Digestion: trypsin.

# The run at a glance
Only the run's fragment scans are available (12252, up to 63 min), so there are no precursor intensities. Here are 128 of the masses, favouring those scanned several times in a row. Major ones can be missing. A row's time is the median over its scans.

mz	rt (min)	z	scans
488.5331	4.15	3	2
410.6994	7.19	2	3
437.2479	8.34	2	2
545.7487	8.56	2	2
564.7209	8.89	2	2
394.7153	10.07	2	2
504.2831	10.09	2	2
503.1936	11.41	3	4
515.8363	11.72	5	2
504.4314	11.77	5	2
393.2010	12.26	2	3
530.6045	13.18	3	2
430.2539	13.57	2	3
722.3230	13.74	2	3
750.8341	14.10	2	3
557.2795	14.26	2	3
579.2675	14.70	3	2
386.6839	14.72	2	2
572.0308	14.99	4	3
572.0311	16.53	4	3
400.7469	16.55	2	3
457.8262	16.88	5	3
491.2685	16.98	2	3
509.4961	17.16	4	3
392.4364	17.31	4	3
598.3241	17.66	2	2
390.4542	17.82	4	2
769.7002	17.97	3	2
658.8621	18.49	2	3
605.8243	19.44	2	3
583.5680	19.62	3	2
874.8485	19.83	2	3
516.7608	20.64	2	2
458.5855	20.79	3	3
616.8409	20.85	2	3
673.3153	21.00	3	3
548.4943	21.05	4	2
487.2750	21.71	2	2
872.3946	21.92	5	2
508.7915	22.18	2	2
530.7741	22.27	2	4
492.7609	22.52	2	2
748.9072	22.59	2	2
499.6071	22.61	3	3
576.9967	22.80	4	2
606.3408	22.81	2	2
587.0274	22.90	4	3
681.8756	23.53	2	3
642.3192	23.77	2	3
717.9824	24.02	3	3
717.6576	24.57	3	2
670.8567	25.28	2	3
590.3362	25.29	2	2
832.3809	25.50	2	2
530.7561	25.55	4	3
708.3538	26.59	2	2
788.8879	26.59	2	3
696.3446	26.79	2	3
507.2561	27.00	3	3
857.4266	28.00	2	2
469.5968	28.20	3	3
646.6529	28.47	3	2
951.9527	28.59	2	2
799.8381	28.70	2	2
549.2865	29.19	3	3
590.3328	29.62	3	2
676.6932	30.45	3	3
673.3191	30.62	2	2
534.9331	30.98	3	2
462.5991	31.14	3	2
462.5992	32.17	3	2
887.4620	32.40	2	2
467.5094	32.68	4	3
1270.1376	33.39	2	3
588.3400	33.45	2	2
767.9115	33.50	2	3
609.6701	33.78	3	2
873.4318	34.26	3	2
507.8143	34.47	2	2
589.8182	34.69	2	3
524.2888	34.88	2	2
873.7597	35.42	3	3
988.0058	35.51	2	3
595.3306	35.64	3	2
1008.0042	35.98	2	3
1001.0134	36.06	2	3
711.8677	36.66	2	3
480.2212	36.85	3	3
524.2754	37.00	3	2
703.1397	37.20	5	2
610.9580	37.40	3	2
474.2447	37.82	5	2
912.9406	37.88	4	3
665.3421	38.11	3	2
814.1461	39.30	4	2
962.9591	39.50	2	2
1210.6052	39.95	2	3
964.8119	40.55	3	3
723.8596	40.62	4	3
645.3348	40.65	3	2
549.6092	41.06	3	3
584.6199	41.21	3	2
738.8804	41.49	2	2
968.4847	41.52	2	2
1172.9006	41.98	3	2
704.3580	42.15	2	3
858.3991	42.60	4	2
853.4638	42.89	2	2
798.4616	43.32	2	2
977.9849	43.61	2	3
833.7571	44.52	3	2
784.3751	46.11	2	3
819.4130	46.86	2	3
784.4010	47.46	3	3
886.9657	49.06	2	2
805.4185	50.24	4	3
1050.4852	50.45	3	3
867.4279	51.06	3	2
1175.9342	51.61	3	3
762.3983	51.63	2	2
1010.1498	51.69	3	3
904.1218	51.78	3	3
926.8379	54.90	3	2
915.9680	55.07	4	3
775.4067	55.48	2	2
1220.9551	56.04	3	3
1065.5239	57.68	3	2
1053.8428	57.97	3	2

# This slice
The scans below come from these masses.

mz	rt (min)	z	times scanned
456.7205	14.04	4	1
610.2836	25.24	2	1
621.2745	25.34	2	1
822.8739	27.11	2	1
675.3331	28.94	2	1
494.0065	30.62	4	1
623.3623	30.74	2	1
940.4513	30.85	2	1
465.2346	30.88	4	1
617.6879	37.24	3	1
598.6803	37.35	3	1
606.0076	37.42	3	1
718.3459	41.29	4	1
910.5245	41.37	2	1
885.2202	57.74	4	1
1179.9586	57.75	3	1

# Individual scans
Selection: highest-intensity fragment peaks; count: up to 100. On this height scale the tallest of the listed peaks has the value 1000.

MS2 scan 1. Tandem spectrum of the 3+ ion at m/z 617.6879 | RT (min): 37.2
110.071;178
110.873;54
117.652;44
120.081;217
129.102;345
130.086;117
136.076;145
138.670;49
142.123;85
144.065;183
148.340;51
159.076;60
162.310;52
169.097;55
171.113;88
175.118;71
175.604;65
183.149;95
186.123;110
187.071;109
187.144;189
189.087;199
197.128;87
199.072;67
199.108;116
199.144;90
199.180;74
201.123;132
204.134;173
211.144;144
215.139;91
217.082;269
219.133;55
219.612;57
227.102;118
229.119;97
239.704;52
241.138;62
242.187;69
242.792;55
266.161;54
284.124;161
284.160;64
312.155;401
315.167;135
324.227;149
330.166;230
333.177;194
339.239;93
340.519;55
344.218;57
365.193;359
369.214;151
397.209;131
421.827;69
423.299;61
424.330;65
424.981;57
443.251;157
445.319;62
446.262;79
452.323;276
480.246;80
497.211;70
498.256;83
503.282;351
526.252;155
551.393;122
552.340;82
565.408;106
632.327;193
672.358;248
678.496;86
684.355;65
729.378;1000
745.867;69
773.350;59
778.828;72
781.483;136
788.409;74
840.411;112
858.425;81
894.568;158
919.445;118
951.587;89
Marked peaks: 129.102: y1-H2O+; 130.086: y1-NH3+; 189.087: a2+; 199.072: b2-H2O+; 217.082: b2+; 284.124: internal PEG; 312.155: b3-H2O+; 315.167: y2-H2O+; 324.227: internal PLL; 330.166: b3+; 333.177: y2+; 339.239: internal IKP; 365.193: y6++; 397.209: internal PEGL; 423.299: internal PLLV; 443.251: b4+; 446.262: y3+; 452.323: internal IIKP; 503.282: y4+; 552.340: internal PLLVE; 632.327: y5+; 729.378: y6+; 781.483: b7+; 840.411: y7-H2O+; 858.425: y7+; 894.568: b8+
Candidate: DTIIKPLLVEPEGLE[+57.0215]K
Certainty: 0.55
Competing matches: DTIIKPLLVEPEGLEK[+57.0215] - 0.20
The peaks do not settle the modification site.

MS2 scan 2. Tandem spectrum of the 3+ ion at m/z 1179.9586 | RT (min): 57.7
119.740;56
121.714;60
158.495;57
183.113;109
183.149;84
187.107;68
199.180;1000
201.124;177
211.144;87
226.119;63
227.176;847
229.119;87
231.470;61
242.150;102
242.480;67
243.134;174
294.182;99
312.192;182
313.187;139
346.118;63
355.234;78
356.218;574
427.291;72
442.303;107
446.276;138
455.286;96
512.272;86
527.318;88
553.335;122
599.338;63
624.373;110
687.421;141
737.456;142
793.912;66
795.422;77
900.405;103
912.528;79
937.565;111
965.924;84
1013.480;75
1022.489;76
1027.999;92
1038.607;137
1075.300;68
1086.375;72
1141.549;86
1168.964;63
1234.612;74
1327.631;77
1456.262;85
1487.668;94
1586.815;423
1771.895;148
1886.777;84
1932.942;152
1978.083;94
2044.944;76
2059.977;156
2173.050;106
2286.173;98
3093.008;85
Marked peaks: 183.149: internal PI-CO; 187.107: internal VS; 199.180: a2+; 201.124: internal EV-CO; 211.144: internal PI; 226.119: internal QP; 227.176: b2+; 229.119: internal EV; 242.150: internal LQ; 243.134: internal IE; 294.182: internal PIT-H2O; 312.192: internal PIT; 313.187: internal LQA; 346.118: internal QC[+57.0215]G; 355.234: internal LIQ; 356.218: b3+; 427.291: a4+; 446.276: y3+; 455.286: b4+; 553.335: internal PITLQ; 624.373: internal PITLQA; 687.421: y5+; 793.912: y12++; 937.565: y7+; 1038.607: y8+; 1234.612: y20-NH3++; 1586.815: y12+; 1771.895: y14+; 2059.977: y16+
Candidate: LIEVSSPITLQALIQC[+57.0215]GQPQC[+57.0215]YTHILQWLK
Certainty: 0.90

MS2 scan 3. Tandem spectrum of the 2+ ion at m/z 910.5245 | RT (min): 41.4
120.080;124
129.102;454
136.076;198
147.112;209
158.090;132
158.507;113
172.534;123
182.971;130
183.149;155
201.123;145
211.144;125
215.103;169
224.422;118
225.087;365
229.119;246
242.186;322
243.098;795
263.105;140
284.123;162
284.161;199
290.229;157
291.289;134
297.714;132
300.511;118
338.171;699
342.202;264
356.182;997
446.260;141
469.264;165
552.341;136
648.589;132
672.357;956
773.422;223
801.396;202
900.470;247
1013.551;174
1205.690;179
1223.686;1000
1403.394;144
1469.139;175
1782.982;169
Marked peaks: 129.102: y1-H2O+; 147.112: y1+; 183.149: internal PL-CO; 201.123: internal VE-CO; 211.144: internal PL; 215.103: a2+; 225.087: b2-H2O+; 229.119: internal VE; 242.186: internal IK; 243.098: b2+; 284.123: internal PEG; 338.171: b3-H2O+; 342.202: internal LVE; 356.182: b3+; 446.260: y4+; 469.264: b4+; 552.341: internal PLLVE; 672.357: y6+; 801.396: y7+; 900.470: y8+; 1013.551: y9+; 1205.690: y11-H2O+; 1223.686: y11+
Candidate: [+26.0157]-DTIIKPLLVEPEGLEK
Certainty: 0.90

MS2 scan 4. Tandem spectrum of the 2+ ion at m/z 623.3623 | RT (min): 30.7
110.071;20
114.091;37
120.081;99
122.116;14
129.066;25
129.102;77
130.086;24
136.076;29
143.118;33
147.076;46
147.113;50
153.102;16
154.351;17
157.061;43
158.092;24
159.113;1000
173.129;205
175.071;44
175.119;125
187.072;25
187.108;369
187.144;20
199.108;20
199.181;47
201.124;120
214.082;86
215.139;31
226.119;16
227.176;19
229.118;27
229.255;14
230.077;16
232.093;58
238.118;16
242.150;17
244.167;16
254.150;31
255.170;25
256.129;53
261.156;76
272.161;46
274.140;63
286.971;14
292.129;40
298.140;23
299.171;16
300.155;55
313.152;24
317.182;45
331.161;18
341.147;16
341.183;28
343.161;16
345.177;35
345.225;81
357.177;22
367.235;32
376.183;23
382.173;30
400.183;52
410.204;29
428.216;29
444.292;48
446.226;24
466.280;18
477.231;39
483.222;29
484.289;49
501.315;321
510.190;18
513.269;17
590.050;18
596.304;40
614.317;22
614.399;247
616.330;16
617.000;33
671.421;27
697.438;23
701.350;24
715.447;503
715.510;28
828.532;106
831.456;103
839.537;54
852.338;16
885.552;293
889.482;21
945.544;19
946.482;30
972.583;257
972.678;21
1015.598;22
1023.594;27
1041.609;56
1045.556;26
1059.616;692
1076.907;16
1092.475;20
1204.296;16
Marked peaks: 147.076: internal SS-CO; 157.061: internal SS-H2O; 158.092: y1-NH3+; 159.113: a2+; 175.071: internal SS; 175.119: y1+; 187.108: b2+; 187.144: internal LT-CO; 214.082: internal SSG-H2O; 215.139: internal LT; 232.093: internal SSG; 254.150: internal GLT-H2O; 256.129: b3-H2O+; 272.161: internal GLT; 274.140: b3+; 331.161: internal VSSG; 343.161: b4-H2O+; 345.177: internal SSGL; 345.225: y3+; 400.183: b5-H2O+; 444.292: y4+; 484.289: y5-NH3+; 501.315: y5+; 513.269: b6-H2O+; 614.317: b7-H2O+; 614.399: y6+; 697.438: y7-H2O+; 715.447: y7+; 828.532: y8+; 885.552: y9+; 972.583: y10+; 1041.609: y11-H2O+; 1059.616: y11+
Candidate: SVSSGLTIGVGIR
Certainty: 0.99

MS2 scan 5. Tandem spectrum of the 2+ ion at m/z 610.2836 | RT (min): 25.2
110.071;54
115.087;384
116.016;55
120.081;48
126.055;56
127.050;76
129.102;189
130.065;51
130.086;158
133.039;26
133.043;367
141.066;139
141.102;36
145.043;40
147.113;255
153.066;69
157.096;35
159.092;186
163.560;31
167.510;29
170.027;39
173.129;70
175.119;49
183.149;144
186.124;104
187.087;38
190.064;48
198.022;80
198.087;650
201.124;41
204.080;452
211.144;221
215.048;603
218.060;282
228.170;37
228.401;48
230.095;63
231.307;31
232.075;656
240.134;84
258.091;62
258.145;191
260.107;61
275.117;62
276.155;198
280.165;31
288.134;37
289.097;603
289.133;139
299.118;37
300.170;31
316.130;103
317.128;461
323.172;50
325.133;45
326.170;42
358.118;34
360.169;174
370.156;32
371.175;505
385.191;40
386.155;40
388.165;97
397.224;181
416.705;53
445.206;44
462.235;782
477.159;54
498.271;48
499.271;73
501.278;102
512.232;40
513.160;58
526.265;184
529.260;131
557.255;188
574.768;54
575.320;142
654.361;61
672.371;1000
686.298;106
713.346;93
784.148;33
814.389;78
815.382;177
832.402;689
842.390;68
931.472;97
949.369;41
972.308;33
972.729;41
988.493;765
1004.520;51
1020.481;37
Marked peaks: 129.102: y1-H2O+; 130.086: y1-NH3+; 133.043: C(cam) immonium; 147.113: y1+; 157.096: internal GV; 159.092: W immonium; 183.149: internal PL-CO; 190.064: internal C[+57.0215]G-CO; 204.080: a2+; 211.144: internal PL; 218.060: internal C[+57.0215]G; 230.095: internal C[+57.0215]P-CO; 232.075: b2+; 258.091: internal C[+57.0215]P; 258.145: y2-H2O+; 260.107: internal VC[+57.0215]; 276.155: y2+; 288.134: internal WE-CO; 289.097: b3+; 300.170: internal LW; 316.130: internal WE; 317.128: internal C[+57.0215]GV; 360.169: a4+; 370.156: b4-H2O+; 371.175: internal C[+57.0215]PL; 388.165: b4+; 397.224: internal PLW; 416.705: y6++; 445.206: y3-NH3+; 462.235: y3+; 477.159: internal C[+57.0215]GVC[+57.0215]; 526.265: internal PLWE; 557.255: internal C[+57.0215]PLW; 574.768: y9++; 575.320: y4+; 654.361: y5-H2O+; 672.371: y5+; 814.389: y6-H2O+; 815.382: y6-NH3+; 832.402: y6+; 931.472: y7+; 988.493: y8+
Candidate: AC[+57.0215]GVC[+57.0215]PLWEK
Certainty: 0.99

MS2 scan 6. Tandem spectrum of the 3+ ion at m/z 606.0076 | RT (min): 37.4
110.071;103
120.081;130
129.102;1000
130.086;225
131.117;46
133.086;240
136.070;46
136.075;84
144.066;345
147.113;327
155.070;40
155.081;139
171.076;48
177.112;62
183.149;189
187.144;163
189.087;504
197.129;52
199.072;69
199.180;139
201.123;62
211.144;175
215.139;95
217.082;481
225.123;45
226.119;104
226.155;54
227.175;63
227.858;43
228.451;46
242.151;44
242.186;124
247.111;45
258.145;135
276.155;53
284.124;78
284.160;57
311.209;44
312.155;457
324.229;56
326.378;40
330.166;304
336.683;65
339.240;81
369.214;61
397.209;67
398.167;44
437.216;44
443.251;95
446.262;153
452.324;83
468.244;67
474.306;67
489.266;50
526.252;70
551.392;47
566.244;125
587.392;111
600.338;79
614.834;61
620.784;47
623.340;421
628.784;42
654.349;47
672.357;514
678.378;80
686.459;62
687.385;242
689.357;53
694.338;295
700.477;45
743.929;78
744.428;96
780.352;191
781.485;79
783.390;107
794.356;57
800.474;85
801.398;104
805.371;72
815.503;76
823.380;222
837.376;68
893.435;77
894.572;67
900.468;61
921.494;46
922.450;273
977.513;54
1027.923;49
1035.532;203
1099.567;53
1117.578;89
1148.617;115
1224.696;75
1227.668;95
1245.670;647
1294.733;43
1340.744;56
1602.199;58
Compared with scan 3, this peptide measures about 4.03 Da lighter. Shared peaks include scan 3's y1+, y4+ and y6+.
Marked peaks: 129.102: y1-H2O+; 130.086: y1-NH3+; 147.113: y1+; 183.149: internal PL-CO; 187.144: internal TI-CO; 189.087: a2+; 197.129: internal TI-H2O; 199.072: b2-H2O+; 199.180: internal II-CO; 211.144: internal PL; 215.139: internal TI; 217.082: b2+; 226.155: internal KP; 227.175: internal II; 242.186: internal IK; 258.145: y2-H2O+; 276.155: y2+; 284.124: internal PEG; 312.155: b3-H2O+; 324.229: internal PLL; 330.166: b3+; 336.683: y6++; 339.240: internal IKP; 397.209: internal PEGL; 443.251: b4+; 446.262: y4+; 452.324: internal IIKP; 526.252: internal PEGLE; 600.338: prec-NH3+++; 623.340: y11++; 654.349: y6-H2O+; 672.357: y6+; 678.378: y12-H2O++; 687.385: y12++; 743.929: y13++; 744.428: y13++ isotope; 781.485: b7+; 800.474: y14++; 805.371: y7-H2O+; 823.380: y7+; 894.572: b8+; 922.450: y8+; 1035.532: y9+; 1148.617: y10+; 1224.696: b11-NH3+; 1227.668: y11-H2O+; 1245.670: y11+
Candidate: DTIIKPLLVEPEGLEK with a sodium ion in place of a proton (+21.982 Da) (unlocalised)
Certainty: 0.90

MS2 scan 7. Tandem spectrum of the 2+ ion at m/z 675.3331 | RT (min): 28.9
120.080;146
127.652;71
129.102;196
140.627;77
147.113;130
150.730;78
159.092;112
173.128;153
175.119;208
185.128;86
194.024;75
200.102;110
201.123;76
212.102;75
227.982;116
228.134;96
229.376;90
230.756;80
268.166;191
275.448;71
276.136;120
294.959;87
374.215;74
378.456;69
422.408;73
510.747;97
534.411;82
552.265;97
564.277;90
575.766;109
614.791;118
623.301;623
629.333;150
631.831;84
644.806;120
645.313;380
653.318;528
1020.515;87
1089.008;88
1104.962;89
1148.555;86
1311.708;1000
Marked peaks: none made
Candidate: unknown

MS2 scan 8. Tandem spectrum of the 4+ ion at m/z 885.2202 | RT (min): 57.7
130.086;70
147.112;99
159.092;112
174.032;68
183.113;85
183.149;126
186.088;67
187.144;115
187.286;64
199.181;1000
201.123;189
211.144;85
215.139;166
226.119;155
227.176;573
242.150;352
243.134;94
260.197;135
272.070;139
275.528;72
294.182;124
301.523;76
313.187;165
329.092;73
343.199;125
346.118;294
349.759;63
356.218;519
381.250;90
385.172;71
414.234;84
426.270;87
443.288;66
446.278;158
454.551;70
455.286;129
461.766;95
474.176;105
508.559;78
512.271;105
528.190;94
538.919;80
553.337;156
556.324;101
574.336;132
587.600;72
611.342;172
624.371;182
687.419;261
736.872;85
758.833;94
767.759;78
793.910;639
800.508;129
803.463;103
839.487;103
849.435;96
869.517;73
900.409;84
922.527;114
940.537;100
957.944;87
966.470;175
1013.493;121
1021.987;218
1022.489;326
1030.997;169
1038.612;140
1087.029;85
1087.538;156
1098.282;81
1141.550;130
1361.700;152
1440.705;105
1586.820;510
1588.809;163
Same neutral mass as scan 2, in a different charge state and at about the same time. The peaks in common include that scan's b2+, b3+, b4+, y3+, y5+, y8+, y12+ and y12++.
Marked peaks: 130.086: y1-NH3+; 147.112: y1+; 159.092: W immonium; 183.149: internal PI-CO; 186.088: internal GQ; 187.144: internal IT-CO; 199.181: a2+; 211.144: internal PI; 215.139: internal IT; 226.119: internal QP; 227.176: b2+; 242.150: internal LQ; 243.134: internal IE; 260.197: y2+; 313.187: y7+++; 343.199: internal TLQ; 346.118: internal QC[+57.0215]G; 356.218: b3+; 414.234: internal TLQA; 426.270: internal LQAL; 446.278: y3+; 455.286: b4+; 474.176: internal QC[+57.0215]GQ; 553.337: internal PITLQ; 556.324: y4-H2O+; 574.336: y4+; 611.342: b6-H2O+; 624.371: internal PITLQA; 687.419: y5+; 736.872: y11-NH3++; 793.910: y12++; 800.508: y6+; 839.487: b8+; 849.435: y13-NH3++; 922.527: b9-H2O+; 940.537: b9+; 957.944: y15-NH3++; 966.470: y15++; 1021.987: y16-NH3++; 1022.489: y16-NH3++ isotope; 1038.612: y8+; 1087.029: y17++; 1087.538: y17++ isotope; 1361.700: y10+; 1586.820: y12+
Candidate: LIEVSSPITLQALIQC[+57.0215]GQPQC[+57.0215]YTHILQWLK
Certainty: 0.99

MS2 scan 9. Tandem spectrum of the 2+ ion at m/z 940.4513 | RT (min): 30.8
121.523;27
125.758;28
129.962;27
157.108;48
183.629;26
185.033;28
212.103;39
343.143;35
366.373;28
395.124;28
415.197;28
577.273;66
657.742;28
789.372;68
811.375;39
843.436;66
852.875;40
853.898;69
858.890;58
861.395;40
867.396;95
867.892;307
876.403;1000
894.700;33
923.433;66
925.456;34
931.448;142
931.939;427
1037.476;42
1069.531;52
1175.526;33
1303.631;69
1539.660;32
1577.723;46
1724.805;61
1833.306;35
Marked peaks: none made
Candidate: no reliable match

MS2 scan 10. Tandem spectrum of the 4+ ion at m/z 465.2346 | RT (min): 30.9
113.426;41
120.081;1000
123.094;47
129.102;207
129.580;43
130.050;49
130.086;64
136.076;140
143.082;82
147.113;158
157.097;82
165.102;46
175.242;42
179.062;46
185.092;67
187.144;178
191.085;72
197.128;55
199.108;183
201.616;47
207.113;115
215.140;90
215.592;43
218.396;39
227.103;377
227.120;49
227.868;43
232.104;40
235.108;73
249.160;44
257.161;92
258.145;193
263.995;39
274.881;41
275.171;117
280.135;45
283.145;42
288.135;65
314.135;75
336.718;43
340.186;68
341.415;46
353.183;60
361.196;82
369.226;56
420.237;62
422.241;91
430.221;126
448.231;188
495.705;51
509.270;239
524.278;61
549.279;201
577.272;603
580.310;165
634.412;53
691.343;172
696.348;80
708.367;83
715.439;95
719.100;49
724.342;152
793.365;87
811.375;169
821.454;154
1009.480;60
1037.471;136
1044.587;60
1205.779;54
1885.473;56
Marked peaks: 120.081: F immonium; 129.102: y1-H2O+; 130.086: y1-NH3+; 147.113: y1+; 157.097: internal SP-CO; 185.092: internal SP; 199.108: internal PE-CO; 207.113: internal FS-CO; 227.103: internal PE; 235.108: internal FS; 257.161: y2-H2O+; 258.145: y2-NH3+; 275.171: y2+; 280.135: b5-H2O++; 314.135: internal SPE; 340.186: internal PEL; 361.196: b3+; 420.237: a4+; 422.241: y3+; 430.221: b4-H2O+; 448.231: b4+; 509.270: y4+; 524.278: y9++; 549.279: a5+; 577.272: b5+; 580.310: y5+; 691.343: y6-NH3+; 696.348: a6+; 708.367: y6+; 724.342: b6+; 793.365: b7-H2O+; 811.375: b7+; 821.454: y7+; 1009.480: a9+; 1037.471: b9+
Candidate: RFGSEFSPELQASFQK
Certainty: 0.99

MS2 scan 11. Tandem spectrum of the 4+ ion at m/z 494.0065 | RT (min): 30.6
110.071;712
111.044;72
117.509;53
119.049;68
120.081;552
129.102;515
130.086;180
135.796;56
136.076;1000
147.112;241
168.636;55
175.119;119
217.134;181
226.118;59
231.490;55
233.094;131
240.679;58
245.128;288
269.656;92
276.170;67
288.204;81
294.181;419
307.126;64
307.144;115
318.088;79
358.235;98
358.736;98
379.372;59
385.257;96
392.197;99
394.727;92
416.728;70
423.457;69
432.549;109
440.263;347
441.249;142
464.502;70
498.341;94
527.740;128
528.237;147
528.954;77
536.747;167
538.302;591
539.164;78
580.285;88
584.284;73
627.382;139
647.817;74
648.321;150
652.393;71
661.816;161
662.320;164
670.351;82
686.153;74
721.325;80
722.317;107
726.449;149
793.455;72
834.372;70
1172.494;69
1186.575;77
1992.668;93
Marked peaks: 110.071: H immonium; 120.081: F immonium; 129.102: y1-H2O+; 130.086: y1-NH3+; 136.076: Y immonium; 147.112: y1+; 217.134: internal PF-CO; 245.128: internal PF; 269.656: y4++; 276.170: y2-H2O+; 294.181: y2+; 392.197: internal PFF; 394.727: y6++; 441.249: y3+; 527.740: b9-H2O++; 528.237: b9-NH3++; 536.747: b9++; 538.302: y4+; 584.284: b10-H2O++; 661.816: b11++; 662.320: b11++ isotope; 834.372: b7+
Candidate: YDKNQNAHTIHLPFFK
Certainty: 0.99

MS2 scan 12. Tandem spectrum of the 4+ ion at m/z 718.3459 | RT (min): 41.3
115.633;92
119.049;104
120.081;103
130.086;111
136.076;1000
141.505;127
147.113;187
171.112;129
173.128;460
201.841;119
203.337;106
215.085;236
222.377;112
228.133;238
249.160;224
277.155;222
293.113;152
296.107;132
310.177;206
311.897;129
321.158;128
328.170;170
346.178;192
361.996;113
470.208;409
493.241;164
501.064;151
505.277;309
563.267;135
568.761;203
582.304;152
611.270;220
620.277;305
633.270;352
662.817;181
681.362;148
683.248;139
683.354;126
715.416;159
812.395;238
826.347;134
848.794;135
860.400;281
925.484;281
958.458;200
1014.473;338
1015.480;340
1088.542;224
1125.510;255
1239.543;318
Marked peaks: 130.086: y1-NH3+; 136.076: Y immonium; 147.113: y1+; 171.112: internal LG; 173.128: a2+; 228.133: internal VQ; 249.160: internal LY-CO; 277.155: internal LY; 310.177: y2+; 470.208: y3+; 611.270: b13-H2O++; 620.277: b13++; 633.270: y4+; 826.347: b8+; 860.400: y6+; 1014.473: y8+; 1015.480: y8+ isotope; 1125.510: y9-NH3+; 1239.543: b13+
Candidate: SLGPHSC[+57.0215]SAN[+0.9840]GLGLYLVQGPNLYC[+57.0215]YK selected as M+1
Certainty: 0.90

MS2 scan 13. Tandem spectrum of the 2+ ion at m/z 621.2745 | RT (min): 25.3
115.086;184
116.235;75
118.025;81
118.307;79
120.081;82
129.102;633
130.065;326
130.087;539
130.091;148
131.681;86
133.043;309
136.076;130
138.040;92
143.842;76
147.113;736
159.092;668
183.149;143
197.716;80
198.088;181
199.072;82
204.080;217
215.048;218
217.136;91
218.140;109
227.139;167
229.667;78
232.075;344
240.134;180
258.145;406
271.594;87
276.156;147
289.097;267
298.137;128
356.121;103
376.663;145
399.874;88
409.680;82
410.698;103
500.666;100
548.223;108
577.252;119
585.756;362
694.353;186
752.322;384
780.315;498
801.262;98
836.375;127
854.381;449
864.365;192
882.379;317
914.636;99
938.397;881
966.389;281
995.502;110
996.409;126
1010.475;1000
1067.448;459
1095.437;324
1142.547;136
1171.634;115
Marked peaks: none made
Candidate: unassigned

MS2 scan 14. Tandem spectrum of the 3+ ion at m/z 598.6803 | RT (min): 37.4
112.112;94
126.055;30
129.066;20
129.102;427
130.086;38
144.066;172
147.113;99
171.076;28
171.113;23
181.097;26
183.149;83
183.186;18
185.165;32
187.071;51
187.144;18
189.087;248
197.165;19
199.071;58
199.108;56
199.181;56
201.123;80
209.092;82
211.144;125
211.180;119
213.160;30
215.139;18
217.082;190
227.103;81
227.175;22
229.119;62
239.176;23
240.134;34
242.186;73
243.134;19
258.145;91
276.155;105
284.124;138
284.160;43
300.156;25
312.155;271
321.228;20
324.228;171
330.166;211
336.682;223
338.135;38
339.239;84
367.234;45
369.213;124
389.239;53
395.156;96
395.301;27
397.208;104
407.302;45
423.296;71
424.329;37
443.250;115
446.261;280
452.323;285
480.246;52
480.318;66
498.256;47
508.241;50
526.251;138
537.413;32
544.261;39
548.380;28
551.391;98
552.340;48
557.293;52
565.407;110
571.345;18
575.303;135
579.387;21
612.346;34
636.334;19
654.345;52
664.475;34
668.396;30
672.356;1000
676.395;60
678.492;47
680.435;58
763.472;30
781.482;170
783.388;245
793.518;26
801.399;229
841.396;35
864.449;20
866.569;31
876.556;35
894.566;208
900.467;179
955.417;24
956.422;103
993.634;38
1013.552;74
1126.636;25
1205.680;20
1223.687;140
Against scan 6, this peptide measures about 21.98 Da lighter. Recurring here: scan 6's b4+, b7+, b8+, y1+, y2+, y4+, y6+ and y6++. Moved by the same mass: that scan's y7+ to 801.399, y8+ to 900.467, y9+ to 1013.552, y10+ to 1126.636, y11+ to 1223.687.
Marked peaks: 129.102: y1-H2O+; 130.086: y1-NH3+; 147.113: y1+; 171.113: internal GL; 183.149: internal PL-CO; 185.165: internal LV-CO; 187.071: internal EG; 187.144: internal TI-CO; 189.087: a2+; 199.071: b2-H2O+; 199.108: internal EP-CO; 199.181: internal II-CO; 201.123: internal VE-CO; 209.092: internal EP-H2O; 211.144: internal PL; 213.160: internal LV; 215.139: internal TI; 217.082: b2+; 227.103: internal EP; 227.175: internal II; 229.119: internal VE; 242.186: internal IK; 243.134: internal LE; 258.145: y2-H2O+; 276.155: y2+; 284.124: internal PEG; 300.156: internal EGL; 312.155: b3-H2O+; 324.228: internal PLL; 330.166: b3+; 336.682: y6++; 339.239: internal IKP; 389.239: y3+; 397.208: internal PEGL; 423.296: internal PLLV; 443.250: b4+; 446.261: y4+; 452.323: internal IIKP; 526.251: internal PEGLE; 552.340: internal PLLVE; 557.293: y5-H2O+; 571.345: b5+; 575.303: y5+; 612.346: y11++; 654.345: y6-H2O+; 668.396: b6+; 672.356: y6+; 676.395: y12++; 763.472: b7-H2O+; 781.482: b7+; 783.388: y7-H2O+; 801.399: y7+; 866.569: a8+; 876.556: b8-H2O+; 894.566: b8+; 900.467: y8+; 993.634: b9+; 1013.552: y9+; 1126.636: y10+; 1205.680: y11-H2O+; 1223.687: y11+
Candidate: DTIIKPLLVEPEGLEK
Certainty: 0.99

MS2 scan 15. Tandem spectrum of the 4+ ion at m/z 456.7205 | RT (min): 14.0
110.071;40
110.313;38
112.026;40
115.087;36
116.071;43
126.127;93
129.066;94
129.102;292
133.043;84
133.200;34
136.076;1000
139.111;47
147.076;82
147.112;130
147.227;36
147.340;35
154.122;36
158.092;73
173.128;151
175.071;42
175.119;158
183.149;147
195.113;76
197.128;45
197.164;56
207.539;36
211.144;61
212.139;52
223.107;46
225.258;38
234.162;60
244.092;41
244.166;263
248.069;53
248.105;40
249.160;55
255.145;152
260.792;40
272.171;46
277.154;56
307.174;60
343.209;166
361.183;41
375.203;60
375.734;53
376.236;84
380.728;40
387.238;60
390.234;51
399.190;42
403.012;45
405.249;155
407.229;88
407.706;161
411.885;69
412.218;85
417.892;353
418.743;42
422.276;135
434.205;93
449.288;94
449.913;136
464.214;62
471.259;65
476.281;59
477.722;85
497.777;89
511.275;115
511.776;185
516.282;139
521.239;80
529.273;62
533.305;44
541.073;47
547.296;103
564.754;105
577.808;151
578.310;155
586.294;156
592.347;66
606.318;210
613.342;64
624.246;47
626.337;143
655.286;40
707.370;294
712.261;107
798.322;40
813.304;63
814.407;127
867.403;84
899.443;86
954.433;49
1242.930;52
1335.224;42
Marked peaks: 129.102: y1-H2O+; 133.043: C(cam) immonium; 136.076: Y immonium; 147.112: y1+; 244.166: y2+; 387.238: b3-H2O+; 405.249: b3+; 407.229: y3+; 434.205: y7++; 464.214: internal N[+0.9840]GKY; 477.722: y8++; 516.282: b4-NH3+; 521.239: y9++; 533.305: b4+; 564.754: y10++; 592.347: y5+; 707.370: y6+; 867.403: y7+; 954.433: y8+
Candidate: KYLQYSSSC[+57.0215]N[+0.9840]GKYPK
Certainty: 0.99

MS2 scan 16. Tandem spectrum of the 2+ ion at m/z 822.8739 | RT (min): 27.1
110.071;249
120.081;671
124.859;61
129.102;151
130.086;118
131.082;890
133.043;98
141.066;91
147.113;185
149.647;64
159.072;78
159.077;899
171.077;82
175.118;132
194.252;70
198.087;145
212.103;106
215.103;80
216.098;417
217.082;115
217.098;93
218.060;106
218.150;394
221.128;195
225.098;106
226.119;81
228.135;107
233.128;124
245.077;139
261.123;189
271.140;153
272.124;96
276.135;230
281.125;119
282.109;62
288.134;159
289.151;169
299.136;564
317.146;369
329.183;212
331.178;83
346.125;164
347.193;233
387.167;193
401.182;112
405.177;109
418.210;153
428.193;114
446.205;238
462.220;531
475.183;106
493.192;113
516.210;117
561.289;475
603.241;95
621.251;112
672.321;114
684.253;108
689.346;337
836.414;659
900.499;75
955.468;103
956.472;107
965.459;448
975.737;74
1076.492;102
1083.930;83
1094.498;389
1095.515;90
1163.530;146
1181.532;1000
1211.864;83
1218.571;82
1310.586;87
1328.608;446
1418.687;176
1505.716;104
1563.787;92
Marked peaks: 120.081: F immonium; 129.102: y1-H2O+; 130.086: y1-NH3+; 131.082: a2+; 141.066: b2-H2O+; 147.113: y1+; 159.077: b2+; 198.087: b3-H2O+; 215.103: internal VD; 216.098: b3+; 217.082: internal SE; 218.150: y2+; 228.135: internal QV; 245.077: internal DE; 276.135: internal FQ; 289.151: a4+; 299.136: b4-H2O+; 317.146: b4+; 329.183: y3-H2O+; 346.125: internal SEE; 347.193: y3+; 387.167: internal EFQ-H2O; 405.177: internal EFQ; 446.205: b5-H2O+; 462.220: y4+; 493.192: internal FSEE; 561.289: y5+; 672.321: y6-NH3+; 689.346: y6+; 836.414: y7+; 965.459: y8+; 1076.492: y9-H2O+; 1094.498: y9+; 1163.530: y10-H2O+; 1181.532: y10+; 1310.586: y11-H2O+; 1328.608: y11+
Candidate: SAGTFSEEFQVDEAK
Certainty: 0.99

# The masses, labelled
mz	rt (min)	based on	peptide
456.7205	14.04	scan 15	KYLQYSSSC[+57.0215]N[+0.9840]GKYPK
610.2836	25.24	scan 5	AC[+57.0215]GVC[+57.0215]PLWEK
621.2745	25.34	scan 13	unknown
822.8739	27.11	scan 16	SAGTFSEEFQVDEAK
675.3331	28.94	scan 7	unknown
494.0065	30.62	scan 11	YDKNQNAHTIHLPFFK
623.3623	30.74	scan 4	SVSSGLTIGVGIR
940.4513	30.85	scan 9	unknown
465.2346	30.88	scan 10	RFGSEFSPELQASFQK
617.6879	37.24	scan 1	DTIIKPLLVEPEGLE[+57.0215]K (uncertain)
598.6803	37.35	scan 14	DTIIKPLLVEPEGLEK
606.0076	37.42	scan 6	DTIIKPLLVEPEGLEK, carrying a sodium ion in place of a proton (+21.982 Da) at an undetermined site
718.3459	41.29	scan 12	SLGPHSC[+57.0215]SAN[+0.9840]GLGLYLVQGPNLYC[+57.0215]YK selected as M+1
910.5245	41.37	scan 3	[+26.0157]-DTIIKPLLVEPEGLEK
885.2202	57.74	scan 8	LIEVSSPITLQALIQC[+57.0215]GQPQC[+57.0215]YTHILQWLK
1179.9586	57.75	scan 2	LIEVSSPITLQALIQC[+57.0215]GQPQC[+57.0215]YTHILQWLK